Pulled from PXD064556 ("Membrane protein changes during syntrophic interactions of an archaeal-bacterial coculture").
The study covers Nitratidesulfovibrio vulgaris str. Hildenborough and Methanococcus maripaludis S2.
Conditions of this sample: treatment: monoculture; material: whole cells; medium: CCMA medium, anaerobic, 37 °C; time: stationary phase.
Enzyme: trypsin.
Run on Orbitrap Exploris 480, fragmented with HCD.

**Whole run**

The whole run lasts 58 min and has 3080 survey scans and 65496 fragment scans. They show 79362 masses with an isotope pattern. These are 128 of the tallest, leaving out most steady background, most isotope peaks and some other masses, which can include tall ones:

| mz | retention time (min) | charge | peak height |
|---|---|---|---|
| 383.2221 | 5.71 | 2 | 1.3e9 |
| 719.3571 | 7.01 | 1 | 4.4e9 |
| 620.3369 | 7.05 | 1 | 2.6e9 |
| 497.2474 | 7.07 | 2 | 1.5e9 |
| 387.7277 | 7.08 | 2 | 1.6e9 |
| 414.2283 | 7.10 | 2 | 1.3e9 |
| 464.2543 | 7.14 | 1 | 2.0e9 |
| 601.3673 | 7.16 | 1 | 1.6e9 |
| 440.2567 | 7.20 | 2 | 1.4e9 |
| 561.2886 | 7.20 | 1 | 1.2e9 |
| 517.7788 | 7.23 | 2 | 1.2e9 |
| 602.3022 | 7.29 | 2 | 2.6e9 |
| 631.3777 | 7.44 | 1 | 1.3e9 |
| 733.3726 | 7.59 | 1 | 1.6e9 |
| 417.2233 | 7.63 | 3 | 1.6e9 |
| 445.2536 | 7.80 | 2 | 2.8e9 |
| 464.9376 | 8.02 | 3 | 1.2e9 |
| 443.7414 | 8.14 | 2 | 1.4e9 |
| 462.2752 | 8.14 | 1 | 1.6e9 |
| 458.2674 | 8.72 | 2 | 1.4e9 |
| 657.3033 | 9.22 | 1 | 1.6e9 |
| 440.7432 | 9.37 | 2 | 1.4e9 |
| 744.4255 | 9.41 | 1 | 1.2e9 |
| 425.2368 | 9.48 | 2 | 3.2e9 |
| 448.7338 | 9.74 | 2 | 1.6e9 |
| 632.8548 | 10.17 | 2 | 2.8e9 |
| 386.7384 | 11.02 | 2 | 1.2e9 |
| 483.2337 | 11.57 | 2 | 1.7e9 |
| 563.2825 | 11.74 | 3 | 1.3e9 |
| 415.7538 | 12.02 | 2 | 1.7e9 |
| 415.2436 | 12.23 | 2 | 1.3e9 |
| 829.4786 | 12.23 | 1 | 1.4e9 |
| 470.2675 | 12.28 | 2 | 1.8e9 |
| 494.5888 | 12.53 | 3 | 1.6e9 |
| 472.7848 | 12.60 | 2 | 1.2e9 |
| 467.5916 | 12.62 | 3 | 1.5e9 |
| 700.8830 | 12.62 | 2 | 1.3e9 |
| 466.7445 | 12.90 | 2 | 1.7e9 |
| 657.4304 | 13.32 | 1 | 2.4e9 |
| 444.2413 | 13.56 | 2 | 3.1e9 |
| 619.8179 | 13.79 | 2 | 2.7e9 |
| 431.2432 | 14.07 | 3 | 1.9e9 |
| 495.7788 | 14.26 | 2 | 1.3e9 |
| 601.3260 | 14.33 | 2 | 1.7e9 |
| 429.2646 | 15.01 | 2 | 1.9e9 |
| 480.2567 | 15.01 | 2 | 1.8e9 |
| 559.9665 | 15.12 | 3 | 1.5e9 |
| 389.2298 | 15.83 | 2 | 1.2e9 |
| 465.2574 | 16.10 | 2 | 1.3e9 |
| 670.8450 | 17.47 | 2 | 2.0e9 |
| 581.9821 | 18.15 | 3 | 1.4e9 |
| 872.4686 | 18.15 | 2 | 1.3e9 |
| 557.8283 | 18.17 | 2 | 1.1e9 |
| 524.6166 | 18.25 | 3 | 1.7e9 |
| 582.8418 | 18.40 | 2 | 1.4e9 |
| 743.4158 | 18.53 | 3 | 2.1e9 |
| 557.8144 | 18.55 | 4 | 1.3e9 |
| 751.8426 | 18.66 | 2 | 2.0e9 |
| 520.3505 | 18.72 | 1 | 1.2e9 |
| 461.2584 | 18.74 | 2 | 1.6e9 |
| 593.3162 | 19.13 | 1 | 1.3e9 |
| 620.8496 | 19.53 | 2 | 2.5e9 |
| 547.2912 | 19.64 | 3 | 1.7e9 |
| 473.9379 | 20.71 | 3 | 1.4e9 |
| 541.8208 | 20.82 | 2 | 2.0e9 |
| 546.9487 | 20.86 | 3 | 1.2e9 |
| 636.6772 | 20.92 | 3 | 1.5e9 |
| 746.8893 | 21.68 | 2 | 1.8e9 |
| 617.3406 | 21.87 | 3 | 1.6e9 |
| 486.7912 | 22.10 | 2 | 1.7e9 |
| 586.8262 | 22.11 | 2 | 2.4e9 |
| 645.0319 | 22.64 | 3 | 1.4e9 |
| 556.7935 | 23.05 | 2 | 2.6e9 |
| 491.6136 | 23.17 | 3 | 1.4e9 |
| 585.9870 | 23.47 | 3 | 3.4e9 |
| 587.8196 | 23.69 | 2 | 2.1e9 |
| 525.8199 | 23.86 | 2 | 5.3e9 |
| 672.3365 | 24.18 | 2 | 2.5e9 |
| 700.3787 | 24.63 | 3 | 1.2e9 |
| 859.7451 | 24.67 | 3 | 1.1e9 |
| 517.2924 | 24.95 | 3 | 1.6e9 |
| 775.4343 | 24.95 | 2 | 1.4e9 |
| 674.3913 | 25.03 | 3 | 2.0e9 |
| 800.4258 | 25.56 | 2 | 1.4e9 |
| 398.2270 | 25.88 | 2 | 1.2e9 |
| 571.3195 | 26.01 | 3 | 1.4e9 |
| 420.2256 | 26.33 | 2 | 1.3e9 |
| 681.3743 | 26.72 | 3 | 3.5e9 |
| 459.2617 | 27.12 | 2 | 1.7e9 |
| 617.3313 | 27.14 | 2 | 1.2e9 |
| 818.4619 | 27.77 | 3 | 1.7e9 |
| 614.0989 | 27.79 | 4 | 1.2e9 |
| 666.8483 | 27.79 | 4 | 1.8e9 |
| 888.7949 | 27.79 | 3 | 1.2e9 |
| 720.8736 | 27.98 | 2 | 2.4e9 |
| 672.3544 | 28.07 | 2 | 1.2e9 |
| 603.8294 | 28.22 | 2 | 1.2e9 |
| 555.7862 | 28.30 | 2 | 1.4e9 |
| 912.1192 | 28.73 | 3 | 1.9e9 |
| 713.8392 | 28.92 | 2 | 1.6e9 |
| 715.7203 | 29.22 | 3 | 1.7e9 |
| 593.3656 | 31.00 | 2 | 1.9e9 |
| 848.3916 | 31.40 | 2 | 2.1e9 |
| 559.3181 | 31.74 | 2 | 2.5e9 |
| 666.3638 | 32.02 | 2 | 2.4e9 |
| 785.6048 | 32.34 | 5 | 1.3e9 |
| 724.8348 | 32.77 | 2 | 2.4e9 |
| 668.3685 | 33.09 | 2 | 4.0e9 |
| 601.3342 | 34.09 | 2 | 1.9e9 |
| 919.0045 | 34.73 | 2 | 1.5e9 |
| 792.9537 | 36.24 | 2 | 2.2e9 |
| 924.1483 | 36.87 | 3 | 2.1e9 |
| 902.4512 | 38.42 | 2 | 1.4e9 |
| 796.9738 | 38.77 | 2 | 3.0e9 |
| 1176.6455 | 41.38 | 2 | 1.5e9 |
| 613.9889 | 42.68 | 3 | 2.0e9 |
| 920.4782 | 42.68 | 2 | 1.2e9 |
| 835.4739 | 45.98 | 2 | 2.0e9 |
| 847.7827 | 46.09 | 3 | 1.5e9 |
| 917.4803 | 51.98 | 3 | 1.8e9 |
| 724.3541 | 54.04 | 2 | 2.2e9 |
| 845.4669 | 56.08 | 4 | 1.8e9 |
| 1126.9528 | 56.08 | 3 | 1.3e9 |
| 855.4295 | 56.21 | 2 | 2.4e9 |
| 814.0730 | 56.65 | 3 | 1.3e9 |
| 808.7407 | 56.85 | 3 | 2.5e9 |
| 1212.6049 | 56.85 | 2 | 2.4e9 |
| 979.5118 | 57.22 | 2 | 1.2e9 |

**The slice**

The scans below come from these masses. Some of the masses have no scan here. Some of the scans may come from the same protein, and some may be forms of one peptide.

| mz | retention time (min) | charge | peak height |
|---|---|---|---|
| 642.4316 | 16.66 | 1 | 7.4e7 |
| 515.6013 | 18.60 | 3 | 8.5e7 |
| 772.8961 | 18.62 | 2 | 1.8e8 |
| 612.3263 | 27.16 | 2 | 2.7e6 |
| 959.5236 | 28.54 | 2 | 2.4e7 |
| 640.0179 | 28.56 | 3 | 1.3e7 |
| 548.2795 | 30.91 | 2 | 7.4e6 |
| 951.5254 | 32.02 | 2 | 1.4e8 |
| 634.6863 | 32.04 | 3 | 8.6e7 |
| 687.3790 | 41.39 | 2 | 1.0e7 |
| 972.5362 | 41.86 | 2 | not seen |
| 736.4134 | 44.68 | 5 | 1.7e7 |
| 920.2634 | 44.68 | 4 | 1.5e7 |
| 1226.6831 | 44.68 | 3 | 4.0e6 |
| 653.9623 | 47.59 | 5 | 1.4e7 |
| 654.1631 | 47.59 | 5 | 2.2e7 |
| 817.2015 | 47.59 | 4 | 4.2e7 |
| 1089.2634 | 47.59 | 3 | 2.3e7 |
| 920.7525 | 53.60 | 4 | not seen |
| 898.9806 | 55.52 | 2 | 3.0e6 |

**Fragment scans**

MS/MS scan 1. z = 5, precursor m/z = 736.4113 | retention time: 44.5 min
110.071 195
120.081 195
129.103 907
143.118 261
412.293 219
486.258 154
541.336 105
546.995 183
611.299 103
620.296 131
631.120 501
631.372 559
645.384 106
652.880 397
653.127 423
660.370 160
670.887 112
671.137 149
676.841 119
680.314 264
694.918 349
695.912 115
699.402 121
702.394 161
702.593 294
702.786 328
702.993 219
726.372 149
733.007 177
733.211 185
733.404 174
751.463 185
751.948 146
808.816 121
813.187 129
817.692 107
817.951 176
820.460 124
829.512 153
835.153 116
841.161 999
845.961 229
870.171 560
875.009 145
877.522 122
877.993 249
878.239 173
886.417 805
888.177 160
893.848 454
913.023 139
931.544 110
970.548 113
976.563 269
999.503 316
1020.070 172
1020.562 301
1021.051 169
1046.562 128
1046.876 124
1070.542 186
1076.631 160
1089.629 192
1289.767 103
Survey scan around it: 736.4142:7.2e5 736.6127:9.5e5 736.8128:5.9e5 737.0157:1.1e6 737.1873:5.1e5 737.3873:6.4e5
Peptide candidates:
#1 GIKIEDDDIASPSGKLTIADHLVSLLFIERLNGK - 0.90
Peak annotations: 841.161: y23^3; 129.103: y1-H2O; 886.417: b8; 870.171: y24^3; 893.848: y25^3; 694.918: y12^2; 999.503: b9; 702.593: y32^5 iso1; 976.563: y8; 143.118: a2; 412.293: b4; 120.081: imm. F; 110.071: imm. H; 1070.542: b10; 733.211: precursor-NH3^5 iso1; 751.463: y13^2; 546.995: y14^3; 733.007: precursor-NH3^5; 702.394: y32^5; 1076.631: y19^2; 486.258: int. KIED; 726.372: b21^3; 913.023: y16^2; 1046.562: y29^3; 808.816: y22^3; 931.544: y26^3; 645.384: y11^2; 541.336: b5; 1289.767: y11

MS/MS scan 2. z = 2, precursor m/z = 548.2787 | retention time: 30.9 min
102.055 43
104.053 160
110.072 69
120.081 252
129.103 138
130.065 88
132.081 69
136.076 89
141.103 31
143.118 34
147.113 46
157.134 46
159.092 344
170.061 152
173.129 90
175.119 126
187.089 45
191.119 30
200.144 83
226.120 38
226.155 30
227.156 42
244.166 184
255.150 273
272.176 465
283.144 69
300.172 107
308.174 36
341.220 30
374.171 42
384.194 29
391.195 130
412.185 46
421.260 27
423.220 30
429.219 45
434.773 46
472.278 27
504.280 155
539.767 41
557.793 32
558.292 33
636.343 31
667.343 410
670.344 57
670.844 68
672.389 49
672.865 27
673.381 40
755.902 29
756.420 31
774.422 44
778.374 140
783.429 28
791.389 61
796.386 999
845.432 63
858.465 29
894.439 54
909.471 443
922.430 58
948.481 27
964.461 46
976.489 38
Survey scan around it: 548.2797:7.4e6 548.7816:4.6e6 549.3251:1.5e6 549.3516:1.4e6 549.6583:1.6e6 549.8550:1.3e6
Peptide candidates:
#1 WLEYLSER - 0.99
Peak annotations: 796.386: y6; 272.176: a2; 909.471: y7; 667.343: y5; 159.092: imm. W; 504.280: y4; 778.374: y6-H2O; 391.195: y3; 175.119: y1; 300.172: b2; 136.076: imm. Y; 429.219: b3; 102.055: imm. E; 374.171: y3-NH3; 539.767: precursor-NH3^2

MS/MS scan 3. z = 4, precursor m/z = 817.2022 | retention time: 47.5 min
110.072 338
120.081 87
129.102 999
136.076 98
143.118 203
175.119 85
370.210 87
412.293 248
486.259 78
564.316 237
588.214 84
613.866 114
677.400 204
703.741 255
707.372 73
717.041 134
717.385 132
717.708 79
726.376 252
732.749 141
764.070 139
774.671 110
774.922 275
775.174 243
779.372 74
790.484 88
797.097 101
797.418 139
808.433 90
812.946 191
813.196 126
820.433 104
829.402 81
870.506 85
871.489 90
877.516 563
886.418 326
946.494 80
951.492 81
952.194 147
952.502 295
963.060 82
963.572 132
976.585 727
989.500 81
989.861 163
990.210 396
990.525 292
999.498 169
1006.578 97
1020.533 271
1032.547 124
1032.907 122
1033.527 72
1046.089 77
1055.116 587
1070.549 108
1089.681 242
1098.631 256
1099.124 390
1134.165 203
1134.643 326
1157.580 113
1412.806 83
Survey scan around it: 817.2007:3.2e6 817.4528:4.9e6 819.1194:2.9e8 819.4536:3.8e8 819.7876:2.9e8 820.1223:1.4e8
Against scan 1, the neutral mass is about 412.24 Da lighter. Recurring here: scan 1's b4, b8, b9, b10 and b21^3. Shifted by that mass, divided by the ion's charge: that scan's y8 to 564.316 (y4 here), y11 to 877.516 (y7 here), y19^2 to 870.506 (y15^2 here), y23^3 to 703.741 (y19^3 here), y24^3 to 732.749 (y20^3 here).
Peptide candidates:
#1 GIKIEDDDIASPSGKLTIADHLVSLLFIER - 0.99
Peak annotations: 976.585: y8; 1055.116: y19^2; 877.516: y7; 1099.124: y20^2 iso1; 110.072: imm. H; 886.418: b8; 774.922: y28^4 iso1; 1020.533: b20^2; 1098.631: y20^2; 703.741: y19^3; 726.376: b21^3; 412.293: b4; 775.174: y28^4 iso2; 1089.681: y9; 564.316: y4; 677.400: y5; 143.118: a2; 812.946: precursor-NH3^4; 999.498: b9; 989.861: y27^3; 732.749: y20^3; 764.070: b22^3; 813.196: precursor-NH3^4 iso1; 1032.547: y28^3; 613.866: y10^2; 1157.580: b11; 774.671: y28^4; 1070.549: b10; 820.433: b16^2; 797.097: b23^3; 1006.578: y18^2; 790.484: y6; 120.081: imm. F; 370.210: int. PSGK; 870.506: y15^2; 175.119: y1; 1412.806: y12; 963.060: y17^2; 486.259: int. KIED; 1046.089: y19-H2O^2

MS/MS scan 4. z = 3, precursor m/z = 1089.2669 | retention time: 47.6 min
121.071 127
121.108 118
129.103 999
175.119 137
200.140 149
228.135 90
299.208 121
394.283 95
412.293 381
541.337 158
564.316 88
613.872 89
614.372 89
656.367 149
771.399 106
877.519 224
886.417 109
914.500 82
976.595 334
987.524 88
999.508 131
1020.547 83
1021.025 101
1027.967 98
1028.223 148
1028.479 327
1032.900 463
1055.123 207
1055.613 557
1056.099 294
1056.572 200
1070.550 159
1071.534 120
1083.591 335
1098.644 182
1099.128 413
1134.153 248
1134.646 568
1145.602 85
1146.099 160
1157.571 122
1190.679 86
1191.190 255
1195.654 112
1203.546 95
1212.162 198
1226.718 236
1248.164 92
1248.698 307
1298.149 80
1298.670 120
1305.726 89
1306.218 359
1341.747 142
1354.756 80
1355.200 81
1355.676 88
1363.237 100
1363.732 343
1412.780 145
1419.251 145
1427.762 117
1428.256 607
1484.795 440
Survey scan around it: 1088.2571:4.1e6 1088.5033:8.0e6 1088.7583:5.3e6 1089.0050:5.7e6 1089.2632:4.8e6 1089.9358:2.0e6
Same neutral mass as scan 3, in a different charge state and at about the same time. Shared peaks include that scan's y1, y4, y7, y8, y10^2, y12, y19^2 and y20^2.
Peptide candidates:
#1 GIKIEDDDIASPSGKLTIADHLVSLLFIER - 0.99
Peak annotations: 1134.646: y21^2 iso1; 412.293: b4; 1083.591: precursor-NH3^3; 976.595: y8; 1134.153: y21^2; 1226.718: y10; 877.519: y7; 1055.123: y19^2; 1098.644: y20^2; 1146.099: b22^2 iso1; 1070.550: b10; 541.337: b5; 656.367: b6; 1419.251: y26-NH3^2; 1412.780: y12; 1341.747: y11; 175.119: y1; 999.508: b9; 1157.571: b11; 299.208: b3; 1427.762: y26^2; 886.417: b8; 771.399: b7; 1363.237: y25^2; 394.283: b4-H2O; 613.872: y10^2; 614.372: y10^2 iso1; 1305.726: y24^2; 564.316: y4; 1190.679: y22^2; 1145.602: b22^2; 1020.547: b20^2

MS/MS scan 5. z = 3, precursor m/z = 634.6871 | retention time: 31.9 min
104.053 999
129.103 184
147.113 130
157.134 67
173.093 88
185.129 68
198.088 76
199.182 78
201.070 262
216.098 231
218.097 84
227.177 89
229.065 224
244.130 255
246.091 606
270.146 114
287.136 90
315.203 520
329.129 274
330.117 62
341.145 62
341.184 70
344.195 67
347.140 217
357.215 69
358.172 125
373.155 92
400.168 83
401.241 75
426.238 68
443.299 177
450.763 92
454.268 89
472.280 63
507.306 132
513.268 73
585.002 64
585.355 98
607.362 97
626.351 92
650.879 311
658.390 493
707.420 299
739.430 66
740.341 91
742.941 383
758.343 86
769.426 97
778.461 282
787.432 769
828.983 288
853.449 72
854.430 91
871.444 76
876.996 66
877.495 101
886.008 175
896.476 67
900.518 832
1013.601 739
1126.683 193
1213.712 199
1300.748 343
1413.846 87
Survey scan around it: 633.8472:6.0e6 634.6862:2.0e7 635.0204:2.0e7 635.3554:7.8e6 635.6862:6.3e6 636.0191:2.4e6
Peptide candidates:
#1 MNTAALSSILLESQKPAK - 0.99
Peak annotations: 104.053: imm. M; 900.518: y8; 787.432: y7; 1013.601: y9; 246.091: b2; 315.203: y3; 658.390: y6; 742.941: y14^2; 1300.748: y12; 650.879: y12^2; 707.420: y13^2; 828.983: y16^2; 778.461: y15^2; 329.129: b3-H2O; 244.130: int. TAA; 216.098: int. NT; 229.065: b2-NH3; 347.140: b3; 1213.712: y11; 1126.683: y10; 129.103: y1-H2O; 443.299: y4; 886.008: y17^2; 507.306: y9^2; 147.113: y1; 358.172: int. NTAA; 877.495: y17-NH3^2; 769.426: y7-H2O; 607.362: y11^2; 450.763: y8^2; 287.136: int. NTA; 227.177: int. IL; 173.093: int. TA; 1413.846: y13; 218.097: a2; 400.168: b4-H2O; 199.182: int. IL-CO; 198.088: int. NT-H2O; 871.444: b9-H2O; 401.241: int. LSSI; 357.215: int. TAAL; 185.129: int. AL; 344.195: int. SQK; 157.134: int. AL-CO; 876.996: y17-H2O^2; 330.117: b3-NH3

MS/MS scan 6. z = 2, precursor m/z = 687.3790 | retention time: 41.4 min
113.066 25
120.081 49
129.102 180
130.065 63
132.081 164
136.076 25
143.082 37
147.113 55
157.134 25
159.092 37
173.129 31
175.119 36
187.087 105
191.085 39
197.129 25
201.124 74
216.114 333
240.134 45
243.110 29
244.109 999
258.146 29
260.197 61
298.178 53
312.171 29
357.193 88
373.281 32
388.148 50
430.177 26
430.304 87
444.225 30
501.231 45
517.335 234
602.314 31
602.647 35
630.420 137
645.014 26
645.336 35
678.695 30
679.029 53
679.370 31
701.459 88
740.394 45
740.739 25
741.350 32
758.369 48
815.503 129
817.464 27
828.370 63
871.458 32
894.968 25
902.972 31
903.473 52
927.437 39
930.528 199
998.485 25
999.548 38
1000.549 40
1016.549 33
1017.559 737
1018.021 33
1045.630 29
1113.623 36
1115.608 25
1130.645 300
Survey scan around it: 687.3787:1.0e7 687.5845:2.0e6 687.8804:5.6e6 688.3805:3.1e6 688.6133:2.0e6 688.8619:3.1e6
Peptide candidates:
#1 GWLSDNAISGLLK - 0.99
Peak annotations: 244.109: b2; 1017.559: y10; 216.114: a2; 1130.645: y11; 517.335: y5; 930.528: y9; 129.102: y1-H2O; 630.420: y6; 815.503: y8; 357.193: b3; 701.459: y7; 430.304: y4; 201.124: int. LS; 260.197: y2; 147.113: y1; 388.148: int. SDNA; 240.134: int. ISG-H2O; 1000.549: y10-H2O iso1; 999.548: y10-H2O; 159.092: imm. W; 1113.623: y11-NH3; 373.281: y3; 173.129: int. LS-CO; 444.225: b4; 258.146: int. ISG

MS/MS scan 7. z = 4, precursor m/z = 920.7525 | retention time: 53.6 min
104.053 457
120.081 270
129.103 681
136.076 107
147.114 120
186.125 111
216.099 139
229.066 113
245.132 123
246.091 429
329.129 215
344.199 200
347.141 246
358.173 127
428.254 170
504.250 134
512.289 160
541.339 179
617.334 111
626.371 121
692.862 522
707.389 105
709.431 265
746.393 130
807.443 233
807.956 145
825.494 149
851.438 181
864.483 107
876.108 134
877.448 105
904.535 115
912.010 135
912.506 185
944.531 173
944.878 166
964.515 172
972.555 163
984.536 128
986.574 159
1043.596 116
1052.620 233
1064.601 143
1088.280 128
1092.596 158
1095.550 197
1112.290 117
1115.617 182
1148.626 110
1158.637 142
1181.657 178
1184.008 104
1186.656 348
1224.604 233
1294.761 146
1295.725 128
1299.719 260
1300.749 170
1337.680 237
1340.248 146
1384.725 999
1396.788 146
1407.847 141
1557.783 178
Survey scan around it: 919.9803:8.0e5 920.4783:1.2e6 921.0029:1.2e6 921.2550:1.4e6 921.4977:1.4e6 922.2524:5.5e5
Against scan 5, this peptide measures about 1777.94 Da heavier. Shared peaks include that scan's b2, b3 and y1.
Peptide candidates:
#1 MNTAALSSILLESQKPAKLEAVPEDAFSLIFAFK - 0.90
Peak annotations: 1384.725: y12; 129.103: y1-H2O; 692.862: y12^2; 104.053: imm. M; 246.091: b2; 120.081: imm. F; 347.141: b3; 329.129: b3-H2O; 1115.617: b11; 972.555: y8; 512.289: y4; 825.494: y7; 1064.601: y29^3; 1158.637: y10; 984.536: b10-H2O; 1088.280: y30^3; 358.173: int. NTAA; 147.114: y1; 1043.596: y9; 229.066: b2-NH3; 1148.626: b22^2

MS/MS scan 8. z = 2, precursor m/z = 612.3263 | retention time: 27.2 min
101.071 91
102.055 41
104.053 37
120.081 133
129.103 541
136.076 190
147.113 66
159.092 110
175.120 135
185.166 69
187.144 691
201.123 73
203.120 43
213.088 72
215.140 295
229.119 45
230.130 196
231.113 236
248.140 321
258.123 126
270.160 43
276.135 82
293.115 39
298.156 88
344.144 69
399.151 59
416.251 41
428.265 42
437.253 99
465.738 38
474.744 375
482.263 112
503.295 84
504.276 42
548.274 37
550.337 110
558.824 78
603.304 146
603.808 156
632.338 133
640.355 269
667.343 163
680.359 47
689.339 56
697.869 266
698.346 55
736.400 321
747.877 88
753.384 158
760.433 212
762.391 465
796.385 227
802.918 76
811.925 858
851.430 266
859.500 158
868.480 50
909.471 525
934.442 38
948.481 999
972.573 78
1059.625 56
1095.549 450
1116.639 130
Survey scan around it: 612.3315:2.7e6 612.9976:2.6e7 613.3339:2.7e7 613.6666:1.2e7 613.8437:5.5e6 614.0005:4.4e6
Against scan 2, this peptide measures about 128.10 Da heavier. Shared peaks include that scan's y1, y4, y5, y6 and y7. Moved by the same mass: scan 2's b2 to 428.265 (b3 here).
Peptide candidates:
#1 KWLEYLSER - 0.99
Peak annotations: 909.471: y7; 1095.549: y8; 796.385: y6; 136.076: imm. Y; 667.343: y5; 603.808: precursor-NH3^2; 175.120: y1; 159.092: imm. W; 298.156: b2-NH3; 428.265: b3; 504.276: y4; 102.055: imm. E; 548.274: y8^2

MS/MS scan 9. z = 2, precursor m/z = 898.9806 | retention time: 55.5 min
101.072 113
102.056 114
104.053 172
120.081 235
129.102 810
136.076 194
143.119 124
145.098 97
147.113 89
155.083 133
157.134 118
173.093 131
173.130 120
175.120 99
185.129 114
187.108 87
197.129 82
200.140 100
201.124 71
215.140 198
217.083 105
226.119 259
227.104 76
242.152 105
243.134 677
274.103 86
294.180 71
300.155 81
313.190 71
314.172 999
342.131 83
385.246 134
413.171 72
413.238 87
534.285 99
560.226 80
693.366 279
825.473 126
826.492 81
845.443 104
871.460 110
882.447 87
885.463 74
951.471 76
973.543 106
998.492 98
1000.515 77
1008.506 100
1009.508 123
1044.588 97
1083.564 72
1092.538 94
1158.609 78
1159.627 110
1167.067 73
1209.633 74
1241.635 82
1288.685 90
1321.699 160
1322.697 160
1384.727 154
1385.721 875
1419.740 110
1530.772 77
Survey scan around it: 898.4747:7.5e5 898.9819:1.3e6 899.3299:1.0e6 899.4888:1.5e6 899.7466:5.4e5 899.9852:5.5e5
Peptide candidates:
#1 LEAVPEDAFSLIFAFK - 0.90
Peak annotations: 314.172: b3; 129.102: y1-H2O; 243.134: b2; 120.081: imm. F; 215.140: a2; 1384.727: y12; 385.246: a4; 825.473: y7; 102.056: imm. E; 147.113: y1; 413.238: b4; 342.131: int. PED; 300.155: int. EAV; 1158.609: y10; 294.180: y2

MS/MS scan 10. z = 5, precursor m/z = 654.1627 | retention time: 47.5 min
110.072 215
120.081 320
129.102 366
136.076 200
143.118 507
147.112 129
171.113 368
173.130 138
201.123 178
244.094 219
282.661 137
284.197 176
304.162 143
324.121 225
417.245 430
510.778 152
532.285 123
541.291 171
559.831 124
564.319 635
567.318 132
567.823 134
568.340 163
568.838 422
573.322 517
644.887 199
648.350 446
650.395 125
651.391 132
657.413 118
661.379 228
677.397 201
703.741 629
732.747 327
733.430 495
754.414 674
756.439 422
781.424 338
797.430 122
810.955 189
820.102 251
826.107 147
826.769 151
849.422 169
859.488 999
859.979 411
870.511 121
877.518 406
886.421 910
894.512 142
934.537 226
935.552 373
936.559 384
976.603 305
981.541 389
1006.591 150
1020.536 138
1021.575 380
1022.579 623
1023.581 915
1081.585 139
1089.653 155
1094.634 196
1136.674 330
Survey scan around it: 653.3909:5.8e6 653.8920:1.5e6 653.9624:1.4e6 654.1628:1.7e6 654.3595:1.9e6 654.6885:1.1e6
Peptide candidates:
#1 GIKIEDDDIASPSGKLTIADHLVSLLFIER as its M+1 isotope - 0.99
Peak annotations: 859.488: y7-H2O; 886.421: b8; 564.319: y4; 703.741: y19^3; 143.118: a2; 417.245: y3; 756.439: y21^3; 877.518: y7; 171.113: b2; 732.747: y20^3; 120.081: imm. F; 934.537: y16^2; 110.072: imm. H; 677.397: y5; 1089.653: y9; 1006.591: y18^2; 826.107: b24^3; 304.162: y2; 1020.536: b20^2; 282.661: y4^2; 870.511: y15^2

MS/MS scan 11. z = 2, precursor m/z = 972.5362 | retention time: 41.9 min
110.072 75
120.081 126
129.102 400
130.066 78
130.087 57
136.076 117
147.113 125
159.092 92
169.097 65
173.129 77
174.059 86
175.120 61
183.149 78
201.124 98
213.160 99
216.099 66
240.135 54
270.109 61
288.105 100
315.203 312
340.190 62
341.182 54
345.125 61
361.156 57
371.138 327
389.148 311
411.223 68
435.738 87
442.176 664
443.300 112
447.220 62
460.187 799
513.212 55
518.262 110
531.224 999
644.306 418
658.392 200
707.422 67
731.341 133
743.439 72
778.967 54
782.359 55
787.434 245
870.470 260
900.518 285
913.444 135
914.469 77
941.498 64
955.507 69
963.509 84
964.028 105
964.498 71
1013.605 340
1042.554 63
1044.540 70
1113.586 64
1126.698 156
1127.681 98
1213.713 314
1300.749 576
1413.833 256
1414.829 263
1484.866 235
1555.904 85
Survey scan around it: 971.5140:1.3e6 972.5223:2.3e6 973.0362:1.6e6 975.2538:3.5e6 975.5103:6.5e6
Against scan 5, this peptide measures about 42.02 Da heavier. Recurring here: scan 5's y7, y8, y9, y10, y11, y12, y13 and y13^2. Moved by the same mass: that scan's b2 to 288.105, b3 to 389.148.
Peptide candidates:
#1 [+42.0106]-MNTAALSSILLESQKPAK - 0.99
Peak annotations: 531.224: b5; 460.187: b4; 442.176: b4-H2O; 1300.749: y12; 644.306: b6; 129.102: y1-H2O; 1013.605: y9; 371.138: b3-H2O; 1213.713: y11; 315.203: y3; 389.148: b3; 900.518: y8; 1414.829: y13 iso1; 1413.833: y13; 787.434: y7; 1484.866: y14; 658.392: y6; 1126.698: y10; 913.444: b9-H2O; 731.341: b7; 147.113: y1; 443.300: y4; 964.028: precursor-NH3^2; 288.105: b2; 201.124: y2-NH3; 174.059: b1; 1555.904: y15; 1044.540: b10; 707.422: y13^2; 216.099: int. NT; 169.097: int. PA; 130.087: y1-NH3; 361.156: a3; 513.212: b5-H2O

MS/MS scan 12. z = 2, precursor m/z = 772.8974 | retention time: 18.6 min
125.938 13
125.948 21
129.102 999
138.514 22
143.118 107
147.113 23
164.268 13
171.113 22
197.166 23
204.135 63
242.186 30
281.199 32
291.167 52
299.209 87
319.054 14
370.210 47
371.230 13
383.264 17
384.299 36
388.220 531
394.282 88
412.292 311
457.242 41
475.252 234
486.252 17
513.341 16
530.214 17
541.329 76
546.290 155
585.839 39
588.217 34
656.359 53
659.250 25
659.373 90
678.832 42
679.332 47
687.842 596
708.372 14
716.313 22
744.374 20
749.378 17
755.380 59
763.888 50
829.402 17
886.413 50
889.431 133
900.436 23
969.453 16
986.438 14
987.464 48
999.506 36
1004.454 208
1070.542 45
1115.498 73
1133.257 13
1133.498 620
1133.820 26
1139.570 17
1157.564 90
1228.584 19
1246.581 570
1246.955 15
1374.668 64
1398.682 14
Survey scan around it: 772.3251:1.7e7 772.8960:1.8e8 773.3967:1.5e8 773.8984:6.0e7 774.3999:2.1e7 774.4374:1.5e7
Against scan 4, the neutral mass is about 1721.00 Da lighter. The peaks in common include scan 4's b3, b4, b5, b6, b8, b9, b10 and b11.
Peptide candidates:
#1 GIKIEDDDIASPSGK - 0.99
Peak annotations: 129.102: y1-H2O; 1133.498: y11; 687.842: y13^2; 1246.581: y12; 388.220: y4; 412.292: b4; 475.252: y5; 1004.454: y10; 546.290: y6; 889.431: y9; 143.118: a2; 1157.564: b11; 659.373: y7; 394.282: b4-H2O; 299.209: b3; 541.329: b5; 1115.498: y11-H2O; 1374.668: y13; 204.135: y2; 656.359: b6; 291.167: y3; 886.413: b8; 763.888: precursor-H2O^2; 370.210: y4-H2O; 679.332: y13-NH3^2; 1070.542: b10; 678.832: y13-H2O^2; 457.242: y5-H2O; 999.506: b9; 384.299: a4; 281.199: b3-H2O; 242.186: int. IK; 147.113: y1; 171.113: b2; 744.374: y14^2; 1228.584: y12-H2O; 1139.570: b11-H2O; 513.341: a5; 986.438: y10-H2O; 1398.682: b14; 371.230: int. KIE

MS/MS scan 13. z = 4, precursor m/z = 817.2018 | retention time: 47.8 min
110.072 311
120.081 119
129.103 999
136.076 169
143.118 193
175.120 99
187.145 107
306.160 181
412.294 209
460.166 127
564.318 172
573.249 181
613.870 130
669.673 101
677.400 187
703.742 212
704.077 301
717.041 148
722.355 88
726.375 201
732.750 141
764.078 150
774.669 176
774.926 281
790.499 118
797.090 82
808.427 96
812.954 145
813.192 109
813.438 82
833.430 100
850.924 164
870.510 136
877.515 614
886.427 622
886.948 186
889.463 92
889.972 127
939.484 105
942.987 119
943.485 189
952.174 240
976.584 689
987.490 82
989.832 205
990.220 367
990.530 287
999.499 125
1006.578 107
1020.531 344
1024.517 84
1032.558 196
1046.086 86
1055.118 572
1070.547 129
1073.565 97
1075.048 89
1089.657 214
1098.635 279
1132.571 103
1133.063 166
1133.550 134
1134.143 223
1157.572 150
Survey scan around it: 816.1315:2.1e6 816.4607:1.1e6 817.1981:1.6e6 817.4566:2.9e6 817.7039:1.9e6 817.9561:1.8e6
Same neutral mass as scan 4, at another charge and at about the same time. The peaks in common include scan 4's y1, y4, y7, y8, y10^2, y19^2, y20^2 and y21^2.
Peptide candidates:
#1 GIKIEDDDIASPSGKLTIADHLVSLLFIER - 0.99
Peak annotations: 976.584: y8; 886.427: b8; 877.515: y7; 1055.118: y19^2; 1020.531: b20^2; 110.072: imm. H; 704.077: y19^3 iso1; 774.926: y28^4 iso1; 1098.635: y20^2; 952.174: y26^3; 1134.143: y21^2; 1089.657: y9; 703.742: y19^3; 412.294: b4; 726.375: b21^3; 1032.558: y28^3; 143.118: a2; 677.400: y5; 774.669: y28^4; 564.318: y4; 764.078: b22^3; 1157.572: b11; 812.954: precursor-NH3^4; 732.750: y20^3; 870.510: y15^2; 613.870: y10^2; 1070.547: b10; 999.499: b9; 120.081: imm. F; 1006.578: y18^2; 175.120: y1; 1046.086: y19-H2O^2; 797.090: b23^3

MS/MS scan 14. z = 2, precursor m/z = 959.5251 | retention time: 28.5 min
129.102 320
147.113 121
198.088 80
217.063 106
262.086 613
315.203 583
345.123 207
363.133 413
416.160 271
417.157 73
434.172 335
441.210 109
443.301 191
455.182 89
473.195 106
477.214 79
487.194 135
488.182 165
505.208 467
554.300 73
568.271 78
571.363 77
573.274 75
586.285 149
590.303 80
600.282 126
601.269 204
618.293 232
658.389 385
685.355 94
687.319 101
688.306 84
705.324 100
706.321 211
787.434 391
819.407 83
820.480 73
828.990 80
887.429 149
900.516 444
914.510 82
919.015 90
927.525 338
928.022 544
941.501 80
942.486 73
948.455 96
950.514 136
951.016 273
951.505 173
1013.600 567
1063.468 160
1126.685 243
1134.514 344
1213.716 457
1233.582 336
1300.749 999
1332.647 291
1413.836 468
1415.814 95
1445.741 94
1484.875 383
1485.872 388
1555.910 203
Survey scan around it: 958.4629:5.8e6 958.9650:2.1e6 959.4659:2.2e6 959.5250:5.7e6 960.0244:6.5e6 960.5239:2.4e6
Relative to scan 5, this peptide measures about 16.00 Da heavier. Shared peaks include scan 5's y6, y7, y8, y9, y10, y11, y12 and y13. Moved by the same mass: scan 5's b2 to 262.086, b3 to 363.133.
Peptide candidates:
#1 M[+15.9949]NTAALSSILLESQKPAK - 0.99
Peak annotations: 1300.749: y12; 262.086: b2; 315.203: y3; 1013.600: y9; 928.022: precursor-CH4SO^2 iso1; 1413.836: y13; 505.208: b5; 1213.716: y11; 900.516: y8; 363.133: b3; 787.434: y7; 1485.872: y14 iso1; 658.389: y6; 1484.875: y14; 927.525: precursor-CH4SO^2; 434.172: b4; 129.102: y1-H2O; 951.016: precursor-NH3^2; 416.160: b4-H2O; 1126.685: y10; 618.293: b6; 345.123: b3-H2O; 601.269: b6-NH3; 1555.910: y15; 443.301: y4; 488.182: b5-NH3; 887.429: b9-H2O; 950.514: precursor-H2O^2; 487.194: b5-H2O; 600.282: b6-H2O; 147.113: y1; 441.210: b5-CH4SO; 687.319: b7-H2O; 705.324: b7; 198.088: b2-CH4SO; 477.214: a5
Likely also present: TADGQIVVADEISPDTMR (2+, m/z 959.47): 586.285: b6; 685.355: b7; 706.321: y6; 819.407: y7; 1063.468: y9; 1134.514: y10; 1233.582: y11; 1332.647: y12; 1445.741: y13

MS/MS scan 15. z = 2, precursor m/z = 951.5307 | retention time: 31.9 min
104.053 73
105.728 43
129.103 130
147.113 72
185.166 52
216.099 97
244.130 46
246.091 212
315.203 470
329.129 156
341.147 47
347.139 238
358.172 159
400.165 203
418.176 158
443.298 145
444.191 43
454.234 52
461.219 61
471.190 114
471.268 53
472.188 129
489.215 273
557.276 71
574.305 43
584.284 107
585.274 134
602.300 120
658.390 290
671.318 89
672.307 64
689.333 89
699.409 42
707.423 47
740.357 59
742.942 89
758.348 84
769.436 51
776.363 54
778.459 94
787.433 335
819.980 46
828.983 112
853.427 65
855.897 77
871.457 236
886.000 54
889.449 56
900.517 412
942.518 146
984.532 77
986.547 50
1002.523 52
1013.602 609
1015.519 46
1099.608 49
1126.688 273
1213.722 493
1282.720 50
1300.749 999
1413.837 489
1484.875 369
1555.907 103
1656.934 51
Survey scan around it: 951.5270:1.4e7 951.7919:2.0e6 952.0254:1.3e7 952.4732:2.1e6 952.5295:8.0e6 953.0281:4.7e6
Same neutral mass as scan 5, at another charge and at about the same time. Shared peaks include scan 5's y11, y12, y13, y13^2, y14^2, y15^2, y16^2 and y17^2.
Peptide candidates:
#1 MNTAALSSILLESQKPAK - 0.99
Peak annotations: 1300.749: y12; 1013.602: y9; 1213.722: y11; 1413.837: y13; 315.203: y3; 900.517: y8; 1484.875: y14; 787.433: y7; 658.390: y6; 489.215: b5; 1126.688: y10; 347.139: b3; 246.091: b2; 400.165: b4-H2O; 358.172: int. NTAA; 418.176: b4; 329.129: b3-H2O; 942.518: precursor-H2O^2; 443.298: y4; 585.274: b6-NH3; 129.103: y1-H2O; 472.188: b5-NH3; 602.300: b6; 828.983: y16^2; 584.284: b6-H2O; 1555.907: y15; 216.099: int. NT; 778.459: y15^2; 671.318: b7-H2O; 742.942: y14^2; 689.333: b7; 758.348: b8-H2O; 984.532: b10-H2O; 104.053: imm. M; 147.113: y1; 672.307: b7-NH3; 461.219: a5; 889.449: b9; 776.363: b8; 886.000: y17^2; 1002.523: b10; 707.423: y13^2; 244.130: int. TAA; 819.980: y16-H2O^2; 574.305: a6

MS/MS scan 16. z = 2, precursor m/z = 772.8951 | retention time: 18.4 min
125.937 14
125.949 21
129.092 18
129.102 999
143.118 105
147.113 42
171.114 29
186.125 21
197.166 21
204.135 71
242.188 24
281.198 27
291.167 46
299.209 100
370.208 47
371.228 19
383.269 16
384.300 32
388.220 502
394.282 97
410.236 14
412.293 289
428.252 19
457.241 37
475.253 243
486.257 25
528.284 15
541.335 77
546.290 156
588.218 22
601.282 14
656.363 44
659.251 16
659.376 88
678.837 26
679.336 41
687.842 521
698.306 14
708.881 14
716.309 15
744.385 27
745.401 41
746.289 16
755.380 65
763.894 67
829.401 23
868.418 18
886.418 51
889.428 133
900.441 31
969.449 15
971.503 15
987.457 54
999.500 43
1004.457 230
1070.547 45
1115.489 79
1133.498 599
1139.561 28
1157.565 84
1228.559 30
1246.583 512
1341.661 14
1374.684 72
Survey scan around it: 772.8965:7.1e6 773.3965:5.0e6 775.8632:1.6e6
The same precursor as scan 12 and at about the same time. The peaks in common include scan 12's y7, y9, y10, y11, y12, y13, y13^2 and y14^2.
Peptide candidates:
#1 GIKIEDDDIASPSGK - 0.99
Peak annotations: 129.102: y1-H2O; 1133.498: y11; 687.842: y13^2; 1246.583: y12; 388.220: y4; 412.293: b4; 475.253: y5; 1004.457: y10; 546.290: y6; 889.428: y9; 143.118: a2; 299.209: b3; 394.282: b4-H2O; 659.376: y7; 1157.565: b11; 1115.489: y11-H2O; 541.335: b5; 1374.684: y13; 204.135: y2; 763.894: precursor-H2O^2; 886.418: b8; 370.208: y4-H2O; 291.167: y3; 1070.547: b10; 656.363: b6; 999.500: b9; 147.113: y1; 679.336: y13-NH3^2; 457.241: y5-H2O; 384.300: a4; 171.114: b2; 1139.561: b11-H2O; 281.198: b3-H2O; 744.385: y14^2; 678.837: y13-H2O^2; 486.257: int. KIED; 242.188: int. IK; 186.125: y2-H2O; 371.228: int. KIE; 971.503: a9; 528.284: y6-H2O; 1341.661: b13

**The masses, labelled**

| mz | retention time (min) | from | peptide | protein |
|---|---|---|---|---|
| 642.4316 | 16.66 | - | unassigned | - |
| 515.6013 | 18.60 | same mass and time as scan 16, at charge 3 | GIKIEDDDIASPSGK | flaE |
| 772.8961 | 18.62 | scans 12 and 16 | GIKIEDDDIASPSGK | flaE |
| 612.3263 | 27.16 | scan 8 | KWLEYLSER | flaE |
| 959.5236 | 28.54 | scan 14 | M[+15.9949]NTAALSSILLESQKPAK | flaE |
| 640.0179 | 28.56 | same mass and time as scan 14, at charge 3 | M[+15.9949]NTAALSSILLESQKPAK | flaE |
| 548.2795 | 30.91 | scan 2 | WLEYLSER | flaE |
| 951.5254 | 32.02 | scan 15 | MNTAALSSILLESQKPAK | flaE |
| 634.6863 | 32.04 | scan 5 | MNTAALSSILLESQKPAK | flaE |
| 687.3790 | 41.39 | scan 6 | GWLSDNAISGLLK | flaE |
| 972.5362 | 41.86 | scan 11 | [+42.0106]-MNTAALSSILLESQKPAK | flaE |
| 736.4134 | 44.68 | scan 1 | GIKIEDDDIASPSGKLTIADHLVSLLFIERLNGK | flaE |
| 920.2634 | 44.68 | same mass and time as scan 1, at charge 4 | GIKIEDDDIASPSGKLTIADHLVSLLFIERLNGK | flaE |
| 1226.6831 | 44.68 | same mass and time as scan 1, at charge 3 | GIKIEDDDIASPSGKLTIADHLVSLLFIERLNGK | flaE |
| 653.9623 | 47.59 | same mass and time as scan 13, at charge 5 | GIKIEDDDIASPSGKLTIADHLVSLLFIER | flaE |
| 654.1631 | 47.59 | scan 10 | GIKIEDDDIASPSGKLTIADHLVSLLFIER as its M+1 isotope | flaE |
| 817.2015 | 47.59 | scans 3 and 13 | GIKIEDDDIASPSGKLTIADHLVSLLFIER | flaE |
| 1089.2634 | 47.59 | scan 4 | GIKIEDDDIASPSGKLTIADHLVSLLFIER | flaE |
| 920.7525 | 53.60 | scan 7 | MNTAALSSILLESQKPAKLEAVPEDAFSLIFAFK | flaE |
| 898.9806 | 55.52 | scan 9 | LEAVPEDAFSLIFAFK | flaE |

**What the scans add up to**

- Scans 1, 2, 3, 4, 5, 6, 7, 8, 9, 10, 11, 12, 13, 14, 15 and 16: 9 peptides of Flagella accessory protein E (flaE, Q6LWN8). These scans cover residues 1-42, 59-71 and 75-108 of its 135 residues.